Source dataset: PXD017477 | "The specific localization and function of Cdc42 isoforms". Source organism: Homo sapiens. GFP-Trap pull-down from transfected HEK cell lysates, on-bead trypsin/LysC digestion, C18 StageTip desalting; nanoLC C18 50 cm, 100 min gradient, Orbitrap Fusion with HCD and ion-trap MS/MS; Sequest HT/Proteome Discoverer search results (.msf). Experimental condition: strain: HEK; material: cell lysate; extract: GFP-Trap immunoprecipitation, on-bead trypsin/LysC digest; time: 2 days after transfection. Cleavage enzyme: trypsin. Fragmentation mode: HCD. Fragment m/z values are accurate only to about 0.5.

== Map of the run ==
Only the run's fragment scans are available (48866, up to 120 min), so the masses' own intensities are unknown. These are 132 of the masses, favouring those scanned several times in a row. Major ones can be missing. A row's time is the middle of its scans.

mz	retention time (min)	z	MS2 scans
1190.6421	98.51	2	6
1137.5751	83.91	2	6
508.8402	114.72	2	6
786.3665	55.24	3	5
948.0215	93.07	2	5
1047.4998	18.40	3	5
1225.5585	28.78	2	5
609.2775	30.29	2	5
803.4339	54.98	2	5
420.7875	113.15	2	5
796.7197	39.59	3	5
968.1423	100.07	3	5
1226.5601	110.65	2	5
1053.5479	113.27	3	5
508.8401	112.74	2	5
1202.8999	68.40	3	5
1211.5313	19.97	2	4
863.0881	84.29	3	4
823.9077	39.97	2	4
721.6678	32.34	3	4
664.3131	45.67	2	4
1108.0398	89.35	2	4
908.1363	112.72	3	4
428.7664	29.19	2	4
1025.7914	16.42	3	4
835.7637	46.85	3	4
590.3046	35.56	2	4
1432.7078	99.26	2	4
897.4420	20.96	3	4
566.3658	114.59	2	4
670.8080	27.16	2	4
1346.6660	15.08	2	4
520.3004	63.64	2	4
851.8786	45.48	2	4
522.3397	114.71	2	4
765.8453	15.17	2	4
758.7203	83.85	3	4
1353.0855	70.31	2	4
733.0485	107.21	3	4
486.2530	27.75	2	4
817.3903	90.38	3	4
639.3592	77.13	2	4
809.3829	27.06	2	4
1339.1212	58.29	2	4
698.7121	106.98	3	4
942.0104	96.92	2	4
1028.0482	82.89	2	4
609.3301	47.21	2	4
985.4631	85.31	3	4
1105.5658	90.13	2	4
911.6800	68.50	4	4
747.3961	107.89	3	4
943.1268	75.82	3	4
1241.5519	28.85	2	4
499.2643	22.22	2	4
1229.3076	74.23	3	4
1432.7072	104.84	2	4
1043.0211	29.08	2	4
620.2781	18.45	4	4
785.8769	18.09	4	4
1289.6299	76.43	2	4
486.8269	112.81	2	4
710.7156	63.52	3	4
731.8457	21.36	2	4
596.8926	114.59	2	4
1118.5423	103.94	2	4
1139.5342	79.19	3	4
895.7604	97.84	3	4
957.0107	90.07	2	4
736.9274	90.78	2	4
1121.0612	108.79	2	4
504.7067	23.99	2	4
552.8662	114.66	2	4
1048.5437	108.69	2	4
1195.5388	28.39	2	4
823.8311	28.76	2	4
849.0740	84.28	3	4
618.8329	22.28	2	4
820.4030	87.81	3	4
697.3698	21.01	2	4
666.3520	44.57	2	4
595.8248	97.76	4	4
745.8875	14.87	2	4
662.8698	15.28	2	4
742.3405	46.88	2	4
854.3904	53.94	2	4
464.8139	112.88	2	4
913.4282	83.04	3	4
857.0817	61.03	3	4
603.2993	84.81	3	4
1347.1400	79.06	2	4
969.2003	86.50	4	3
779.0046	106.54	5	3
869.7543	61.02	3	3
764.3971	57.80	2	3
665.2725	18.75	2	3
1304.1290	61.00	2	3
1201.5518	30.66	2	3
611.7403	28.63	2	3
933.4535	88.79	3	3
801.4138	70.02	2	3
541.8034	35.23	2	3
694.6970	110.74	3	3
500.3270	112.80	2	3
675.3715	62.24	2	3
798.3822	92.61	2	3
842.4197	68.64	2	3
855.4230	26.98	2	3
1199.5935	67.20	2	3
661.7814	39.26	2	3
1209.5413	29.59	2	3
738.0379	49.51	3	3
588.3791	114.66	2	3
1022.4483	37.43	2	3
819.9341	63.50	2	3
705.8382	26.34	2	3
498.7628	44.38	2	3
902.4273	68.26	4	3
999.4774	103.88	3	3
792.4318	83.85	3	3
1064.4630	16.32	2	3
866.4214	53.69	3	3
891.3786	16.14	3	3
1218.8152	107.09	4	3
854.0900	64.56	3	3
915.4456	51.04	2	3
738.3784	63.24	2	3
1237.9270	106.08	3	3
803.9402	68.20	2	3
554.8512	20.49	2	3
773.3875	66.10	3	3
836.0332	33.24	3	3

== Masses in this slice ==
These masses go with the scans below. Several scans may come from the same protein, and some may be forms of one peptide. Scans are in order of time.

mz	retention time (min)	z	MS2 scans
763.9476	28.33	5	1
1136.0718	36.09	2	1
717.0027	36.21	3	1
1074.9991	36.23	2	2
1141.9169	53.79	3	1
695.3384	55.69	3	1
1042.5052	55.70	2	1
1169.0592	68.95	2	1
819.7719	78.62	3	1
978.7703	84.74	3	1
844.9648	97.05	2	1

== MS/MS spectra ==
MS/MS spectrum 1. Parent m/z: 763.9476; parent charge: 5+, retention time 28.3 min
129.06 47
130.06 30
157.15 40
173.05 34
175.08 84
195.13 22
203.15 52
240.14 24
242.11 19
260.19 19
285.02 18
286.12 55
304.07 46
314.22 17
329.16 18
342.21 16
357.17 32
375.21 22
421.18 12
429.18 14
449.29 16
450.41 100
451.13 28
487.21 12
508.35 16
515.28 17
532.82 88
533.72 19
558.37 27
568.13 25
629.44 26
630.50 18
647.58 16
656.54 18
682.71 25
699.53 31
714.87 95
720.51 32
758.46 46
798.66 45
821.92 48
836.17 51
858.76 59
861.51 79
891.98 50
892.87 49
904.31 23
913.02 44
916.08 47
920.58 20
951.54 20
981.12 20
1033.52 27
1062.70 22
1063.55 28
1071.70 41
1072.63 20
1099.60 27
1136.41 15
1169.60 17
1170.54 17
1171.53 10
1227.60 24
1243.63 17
Peak labels:
y1-H2O: 157.15
y1: 175.08
b2: 203.15
b3-H2O or y2-H2O: 286.12
y2 or b3: 304.07
b4-H2O: 357.17
b4: 375.21
y7^2: 450.41
b6-H2O: 515.28
y11^2: 656.54
y19^3: 714.87
y13^2: 798.66
y23^3: 858.76
b28^3 or y24^3: 891.98
y25^3: 916.08
y19-H2O^2: 1062.70
y19^2: 1071.70
y20^2: 1136.41
Ranking:
1) SDTATGGESAGHATSSQEPSGCSDQRPAEDLNIRVER 0.90

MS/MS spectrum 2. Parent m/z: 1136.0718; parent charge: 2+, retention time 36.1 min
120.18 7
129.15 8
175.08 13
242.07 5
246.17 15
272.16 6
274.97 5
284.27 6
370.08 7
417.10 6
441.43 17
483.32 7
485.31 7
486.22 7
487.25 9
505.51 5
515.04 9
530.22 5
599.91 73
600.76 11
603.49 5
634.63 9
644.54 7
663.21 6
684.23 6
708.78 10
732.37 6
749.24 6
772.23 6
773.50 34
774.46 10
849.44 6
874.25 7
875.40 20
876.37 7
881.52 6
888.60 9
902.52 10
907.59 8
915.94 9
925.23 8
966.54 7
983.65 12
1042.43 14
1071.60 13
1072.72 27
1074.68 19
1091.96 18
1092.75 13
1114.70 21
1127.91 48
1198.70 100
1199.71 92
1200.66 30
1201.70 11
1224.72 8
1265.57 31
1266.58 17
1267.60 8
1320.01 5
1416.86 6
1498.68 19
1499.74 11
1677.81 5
Peak labels:
y1: 175.08
b2: 242.07
y2: 246.17
b3: 370.08
b4: 483.32
y12^2: 708.78
y7: 773.50
y7+i: 774.46
y8: 888.60
a8: 983.65
y9: 1074.68
p-NH3^2: 1127.91
y12: 1416.86
b12: 1498.68
b12+i: 1499.74
Ranking:
1) IQQIEKDRGEWDSLTPEAR 0.99

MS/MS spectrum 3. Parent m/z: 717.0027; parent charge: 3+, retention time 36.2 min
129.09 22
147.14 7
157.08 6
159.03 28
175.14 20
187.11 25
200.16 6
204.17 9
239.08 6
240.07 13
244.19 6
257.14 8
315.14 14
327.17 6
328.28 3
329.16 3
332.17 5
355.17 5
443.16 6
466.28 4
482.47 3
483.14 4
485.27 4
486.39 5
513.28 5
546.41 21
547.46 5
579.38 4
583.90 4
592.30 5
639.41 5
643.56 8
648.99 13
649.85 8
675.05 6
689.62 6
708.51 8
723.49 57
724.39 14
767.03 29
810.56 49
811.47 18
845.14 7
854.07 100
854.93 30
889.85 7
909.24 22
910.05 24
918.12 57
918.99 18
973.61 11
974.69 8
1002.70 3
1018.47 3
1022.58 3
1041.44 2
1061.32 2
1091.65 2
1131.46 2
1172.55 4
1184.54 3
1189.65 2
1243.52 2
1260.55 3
Peak labels:
y1-H2O: 157.08
a2: 159.03
y1: 175.14
b2: 187.11
b3: 315.14
b4: 443.16
b5-NH3: 513.28
y8^2: 546.41
y4: 579.38
y10^2: 639.41
b13^2: 643.56
y11^2: 675.05
y5: 708.51
y12^2: 723.49
y13^2: 767.03
y14^2: 810.56
y15^2: 854.07
y16-H2O^2: 909.24
y16^2: 918.12
b11-NH3: 1041.44
y8: 1091.65
b12: 1172.55
Ranking:
1) DAQQSSSPAADNLREQFER 0.99

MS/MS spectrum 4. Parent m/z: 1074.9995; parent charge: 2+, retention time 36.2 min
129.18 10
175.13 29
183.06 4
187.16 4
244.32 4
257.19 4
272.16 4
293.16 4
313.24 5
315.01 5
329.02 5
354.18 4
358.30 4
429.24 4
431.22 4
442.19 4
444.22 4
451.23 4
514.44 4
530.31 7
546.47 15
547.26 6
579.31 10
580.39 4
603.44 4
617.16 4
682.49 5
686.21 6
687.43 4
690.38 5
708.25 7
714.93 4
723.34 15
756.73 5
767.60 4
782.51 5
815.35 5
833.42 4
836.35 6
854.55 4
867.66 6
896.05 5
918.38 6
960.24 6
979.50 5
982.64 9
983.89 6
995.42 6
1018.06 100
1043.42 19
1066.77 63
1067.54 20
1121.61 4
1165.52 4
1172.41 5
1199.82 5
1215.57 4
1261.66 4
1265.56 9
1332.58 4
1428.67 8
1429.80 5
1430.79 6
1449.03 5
Same neutral mass as scan 3, in a different charge state and at about the same time. Recurring here: scan 3's b2, b3, b12, y1, y4, y5 and y12^2.
Peak labels:
y1: 175.13
b2: 187.16
b3: 315.01
y3: 451.23
b5: 530.31
y4: 579.31
y4+i: 580.39
b6: 617.16
b7-H2O: 686.21
y5-H2O: 690.38
y5: 708.25
y12^2: 723.34
b12: 1172.41
y12-NH3: 1428.67
y12-NH3+i: 1429.80
Ranking:
1) DAQQSSSPAADNLREQFER 0.99

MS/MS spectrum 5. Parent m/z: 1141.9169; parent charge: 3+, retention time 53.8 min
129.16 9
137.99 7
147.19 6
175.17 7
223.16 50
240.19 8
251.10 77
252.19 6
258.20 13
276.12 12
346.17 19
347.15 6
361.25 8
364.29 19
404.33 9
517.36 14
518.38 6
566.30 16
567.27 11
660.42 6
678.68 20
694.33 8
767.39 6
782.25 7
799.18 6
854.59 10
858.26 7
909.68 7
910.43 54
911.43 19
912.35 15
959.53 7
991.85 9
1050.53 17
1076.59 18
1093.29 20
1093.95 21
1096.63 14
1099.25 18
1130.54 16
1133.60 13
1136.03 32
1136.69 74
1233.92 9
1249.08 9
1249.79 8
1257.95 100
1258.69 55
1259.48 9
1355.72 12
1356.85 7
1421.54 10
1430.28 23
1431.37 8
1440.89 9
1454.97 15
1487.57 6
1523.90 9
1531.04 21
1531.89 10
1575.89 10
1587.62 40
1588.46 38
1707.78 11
Peak labels:
y1-H2O: 129.16
y1: 147.19
a2: 223.16
b2: 251.10
y2-H2O: 258.20
y2: 276.12
b3-H2O: 346.17
b3: 364.29
y3: 404.33
y4: 517.36
y4+i: 518.38
b5: 566.30
y11^2: 678.68
b6: 694.33
a7: 767.39
b8: 910.43
b8+i: 911.43
b27^3: 1050.53
b28^3: 1093.29
y9-H2O or y28^3: 1096.63
b19^2: 1099.25
b21^2: 1233.92
y21^2: 1257.95
y11: 1355.72
y11+i: 1356.85
y25^2: 1487.57
y26^2: 1531.04
y27^2: 1587.62
Ranking:
1) HLLSDQTDPFNRSPLTMDQIRPNTELKEK 0.99

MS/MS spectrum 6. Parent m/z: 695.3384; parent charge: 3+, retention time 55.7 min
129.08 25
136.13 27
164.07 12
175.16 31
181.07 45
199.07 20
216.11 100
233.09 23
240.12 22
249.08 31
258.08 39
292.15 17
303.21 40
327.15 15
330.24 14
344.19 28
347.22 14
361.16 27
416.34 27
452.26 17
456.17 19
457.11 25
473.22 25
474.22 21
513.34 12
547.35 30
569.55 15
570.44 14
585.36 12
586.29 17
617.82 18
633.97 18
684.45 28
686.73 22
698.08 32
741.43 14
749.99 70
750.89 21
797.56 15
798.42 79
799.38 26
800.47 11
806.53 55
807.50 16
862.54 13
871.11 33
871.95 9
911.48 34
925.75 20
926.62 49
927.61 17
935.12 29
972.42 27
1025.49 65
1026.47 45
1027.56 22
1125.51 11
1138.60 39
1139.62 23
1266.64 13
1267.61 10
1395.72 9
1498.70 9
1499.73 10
Peak labels:
y1: 175.16
b2-NH3: 199.07
b2: 216.11
y2: 303.21
b3-NH3: 327.15
b3: 344.19
y3: 416.34
b4-NH3: 456.17
b4: 473.22
y8^2: 513.34
y4: 547.35
b5: 586.29
y10^2: 633.97
y5: 684.45
y12^2: 749.99
y13-H2O^2: 797.56
y6: 798.42
y6+i: 799.38
y13^2: 806.53
y14^2: 871.11
y7: 911.48
y15^2: 935.12
y8: 1025.49
y8+i: 1026.47
y9: 1138.60
y9+i: 1139.62
y10: 1266.64
y10+i: 1267.61
y11: 1395.72
y12: 1498.70
y12+i: 1499.73
Ranking:
1) SQQEICEQLNINHMIQR 0.90

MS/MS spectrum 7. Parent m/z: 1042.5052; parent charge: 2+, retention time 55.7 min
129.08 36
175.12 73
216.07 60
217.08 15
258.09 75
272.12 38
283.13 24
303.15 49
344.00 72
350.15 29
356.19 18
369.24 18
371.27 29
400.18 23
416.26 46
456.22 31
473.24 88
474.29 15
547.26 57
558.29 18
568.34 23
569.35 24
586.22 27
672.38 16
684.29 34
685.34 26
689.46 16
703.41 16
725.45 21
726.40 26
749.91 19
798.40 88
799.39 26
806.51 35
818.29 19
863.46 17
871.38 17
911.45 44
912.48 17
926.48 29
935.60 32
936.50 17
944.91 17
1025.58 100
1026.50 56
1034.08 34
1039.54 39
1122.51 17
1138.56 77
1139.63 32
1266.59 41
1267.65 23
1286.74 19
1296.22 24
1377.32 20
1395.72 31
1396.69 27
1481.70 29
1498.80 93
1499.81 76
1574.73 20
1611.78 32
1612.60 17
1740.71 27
Same neutral mass as scan 6, in a different charge state and at about the same time. Shared peaks include that scan's y8, y9, y10, y11, y12, y12^2, y13^2 and y14^2.
Peak labels:
y1: 175.12
b2: 216.07
y2: 303.15
b3: 344.00
y3: 416.26
b4-NH3: 456.22
b4: 473.24
b4+i: 474.29
y4: 547.26
a5: 558.29
b5-H2O: 568.34
b5-NH3: 569.35
b5: 586.22
b6-NH3: 672.38
y5: 684.29
y11-H2O^2 or b6: 689.46
y12^2: 749.91
y6: 798.40
y6+i: 799.39
y13^2: 806.51
b7: 818.29
y14^2: 871.38
y7: 911.45
y7+i: 912.48
y8: 1025.58
y8+i: 1026.50
y9: 1138.56
y9+i: 1139.63
y10: 1266.59
y10+i: 1267.65
y11: 1395.72
y11+i: 1396.69
y12-NH3: 1481.70
y12: 1498.80
y12+i: 1499.81
y13: 1611.78
y13+i: 1612.60
y14: 1740.71
Ranking:
1) SQQEICEQLNINHMIQR 0.90

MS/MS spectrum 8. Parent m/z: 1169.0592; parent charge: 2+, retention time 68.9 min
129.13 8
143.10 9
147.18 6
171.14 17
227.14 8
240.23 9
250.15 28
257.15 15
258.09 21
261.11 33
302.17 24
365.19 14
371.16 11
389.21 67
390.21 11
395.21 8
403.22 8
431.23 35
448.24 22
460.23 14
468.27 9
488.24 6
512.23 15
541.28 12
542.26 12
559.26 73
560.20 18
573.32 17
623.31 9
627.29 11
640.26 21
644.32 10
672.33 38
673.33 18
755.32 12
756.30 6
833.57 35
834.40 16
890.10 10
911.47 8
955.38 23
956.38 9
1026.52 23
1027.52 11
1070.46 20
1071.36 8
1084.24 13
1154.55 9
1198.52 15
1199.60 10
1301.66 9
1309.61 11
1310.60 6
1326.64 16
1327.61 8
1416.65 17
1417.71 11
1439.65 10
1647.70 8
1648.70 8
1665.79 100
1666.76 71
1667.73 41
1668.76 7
Peak labels:
y1-H2O: 129.13
a2: 143.10
y1: 147.18
b2: 171.14
y2: 250.15
b3: 302.17
y3: 365.19
a4: 403.22
b4: 431.23
y4: 512.23
b5-H2O: 541.28
b5-NH3: 542.26
b5: 559.26
b5+i: 560.20
y5-NH3: 623.31
y5: 640.26
a6: 644.32
b6: 672.33
b6+i: 673.33
y6: 755.32
y6+i: 756.30
y14^2: 833.57
y15^2: 890.10
y8: 955.38
y8+i: 956.38
y9: 1070.46
y9+i: 1071.36
y18^2: 1084.24
y10: 1198.52
y10+i: 1199.60
y11-NH3: 1309.61
y11-NH3+i: 1310.60
y11: 1326.64
y11+i: 1327.61
y12: 1439.65
y14-H2O: 1647.70
y14: 1665.79
y14+i: 1666.76
Ranking:
1) AVMEQIPEIQKDSLDQFDCK 0.90

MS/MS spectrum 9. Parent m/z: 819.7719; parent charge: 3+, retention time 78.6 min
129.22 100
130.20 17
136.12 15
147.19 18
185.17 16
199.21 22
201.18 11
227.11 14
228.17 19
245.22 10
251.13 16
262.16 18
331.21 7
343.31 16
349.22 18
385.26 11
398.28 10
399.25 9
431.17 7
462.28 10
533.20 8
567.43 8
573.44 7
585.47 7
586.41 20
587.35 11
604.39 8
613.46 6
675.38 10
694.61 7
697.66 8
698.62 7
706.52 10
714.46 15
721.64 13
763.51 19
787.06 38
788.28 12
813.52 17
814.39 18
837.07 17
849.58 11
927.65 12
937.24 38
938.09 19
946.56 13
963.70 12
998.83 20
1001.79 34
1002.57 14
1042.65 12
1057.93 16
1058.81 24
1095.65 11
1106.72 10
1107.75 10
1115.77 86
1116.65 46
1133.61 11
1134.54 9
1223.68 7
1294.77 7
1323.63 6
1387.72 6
Peak labels:
y1-H2O: 129.22
y1: 147.19
b2: 228.17
y2-NH3: 245.22
y2: 262.16
y3-H2O: 331.21
b3: 343.31
y3: 349.22
y4: 462.28
y5: 533.20
b5-H2O: 567.43
y11^2: 573.44
b5: 585.47
y6-H2O: 586.41
y6: 604.39
b10^2: 613.46
y7: 675.38
b12^2: 721.64
y14^2: 763.51
y21^3: 787.06
y15^2: 837.07
b16^2: 927.65
y17^2: 937.24
b18^2: 998.83
y18^2: 1001.79
y19^2: 1057.93
y20-H2O^2: 1106.72
y20^2: 1115.77
b11-H2O: 1294.77
Ranking:
1) VKDLESLFHRSEVELAAALSDK 0.99

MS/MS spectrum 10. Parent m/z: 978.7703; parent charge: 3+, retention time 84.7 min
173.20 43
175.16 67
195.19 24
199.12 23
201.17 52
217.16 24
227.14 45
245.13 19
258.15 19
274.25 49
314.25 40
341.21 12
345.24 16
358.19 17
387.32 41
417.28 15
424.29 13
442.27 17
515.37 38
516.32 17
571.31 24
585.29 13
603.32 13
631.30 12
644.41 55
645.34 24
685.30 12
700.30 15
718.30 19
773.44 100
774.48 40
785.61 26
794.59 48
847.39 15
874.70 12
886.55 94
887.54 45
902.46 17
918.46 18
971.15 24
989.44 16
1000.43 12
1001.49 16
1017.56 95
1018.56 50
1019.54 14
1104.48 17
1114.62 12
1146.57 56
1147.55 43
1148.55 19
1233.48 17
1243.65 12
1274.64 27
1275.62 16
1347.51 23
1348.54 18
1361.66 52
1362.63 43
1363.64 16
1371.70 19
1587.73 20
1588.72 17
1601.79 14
Peak labels:
a2: 173.20
y1: 175.16
b2: 201.17
y4^2: 258.15
y2: 274.25
b3: 314.25
y3: 387.32
b4: 417.28
b8^2: 424.29
y4: 515.37
y4+i: 516.32
b6-H2O: 585.29
b6: 603.32
y5: 644.41
y5+i: 645.34
b7-H2O: 700.30
b7: 718.30
y6: 773.44
y6+i: 774.48
y13-H2O^2: 785.61
y13^2: 794.59
b8: 847.39
y7: 886.55
y7+i: 887.54
b9: 918.46
b10: 989.44
y8: 1017.56
y8+i: 1018.56
b11: 1104.48
y9: 1146.57
y9+i: 1147.55
b12: 1233.48
y10: 1274.64
y10+i: 1275.62
b13: 1347.51
b13+i: 1348.54
y11: 1361.66
y11+i: 1362.63
b25-H2O^2: 1371.70
y13: 1587.73
y13+i: 1588.72
Ranking:
1) SLLCGEDEAADENPESQEMLEEQLVR 0.90

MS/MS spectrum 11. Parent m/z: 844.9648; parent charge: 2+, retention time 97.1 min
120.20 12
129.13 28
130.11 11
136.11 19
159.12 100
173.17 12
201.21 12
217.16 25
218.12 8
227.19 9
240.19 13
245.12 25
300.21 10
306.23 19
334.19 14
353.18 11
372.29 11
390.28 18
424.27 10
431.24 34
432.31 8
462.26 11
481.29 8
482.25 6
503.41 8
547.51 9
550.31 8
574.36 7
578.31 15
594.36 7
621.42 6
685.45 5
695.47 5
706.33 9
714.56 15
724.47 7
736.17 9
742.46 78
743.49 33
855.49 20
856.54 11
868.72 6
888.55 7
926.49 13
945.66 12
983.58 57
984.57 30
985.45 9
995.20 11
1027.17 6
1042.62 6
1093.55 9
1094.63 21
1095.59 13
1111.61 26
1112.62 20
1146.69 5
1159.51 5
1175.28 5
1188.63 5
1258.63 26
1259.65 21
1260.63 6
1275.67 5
Peak labels:
Imm-F: 120.20
y1-H2O: 129.13
Imm-W: 159.12
y2-NH3: 201.21
a2: 217.16
y2: 218.12
b2-H2O: 227.19
b2: 245.12
y4: 390.28
b3: 431.24
b3+i: 432.31
y5: 503.41
y12-H2O^2: 547.51
a4: 550.31
y6: 574.36
b4: 578.31
b5: 706.33
y8-H2O: 724.47
y8: 742.46
y8+i: 743.49
y9: 855.49
y9+i: 856.54
y10: 926.49
y11: 983.58
y11+i: 984.57
y12-NH3: 1094.63
y12-NH3+i: 1095.59
y12: 1111.61
y12+i: 1112.62
y13: 1258.63
y13+i: 1259.65
Ranking:
1) MLWFQGAIPAAIATAK 0.99

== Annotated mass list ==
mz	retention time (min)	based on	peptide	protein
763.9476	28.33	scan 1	SDTATGGESAGHATSSQEPSGCSDQRPAEDLNIRVER	UBXN4
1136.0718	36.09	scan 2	IQQIEKDRGEWDSLTPEAR	UBE4A
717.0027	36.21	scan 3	DAQQSSSPAADNLREQFER	UBE4A
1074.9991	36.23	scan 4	DAQQSSSPAADNLREQFER	UBE4A
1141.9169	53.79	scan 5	HLLSDQTDPFNRSPLTMDQIRPNTELKEK	UBE4A
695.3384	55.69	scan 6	SQQEICEQLNINHMIQR	UBE4A
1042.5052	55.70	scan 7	SQQEICEQLNINHMIQR	UBE4A
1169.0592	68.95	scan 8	AVMEQIPEIQKDSLDQFDCK	XPO5
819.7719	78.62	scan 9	VKDLESLFHRSEVELAAALSDK	LMNB2
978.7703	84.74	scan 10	SLLCGEDEAADENPESQEMLEEQLVR	XPO5
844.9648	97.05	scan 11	MLWFQGAIPAAIATAK	UBXN4

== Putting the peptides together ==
- Scans 1 and 11: 2 peptides of UBX domain-containing protein 4 (UBXN4, Q92575). These scans cover residues 1-16 and 165-201 of its 508 residues.
- Scans 2, 3, 4, 5, 6 and 7: 4 peptides of Ubiquitin conjugation factor E4 A (UBE4A, Q14139). These scans cover residues 74-90, 545-563, 811-829 and 1022-1050 of its 1066 residues.
- Scans 8 and 10: 2 peptides of Exportin-5 (XPO5, Q9HAV4). These scans cover residues 938-963 and 1113-1132 of its 1204 residues.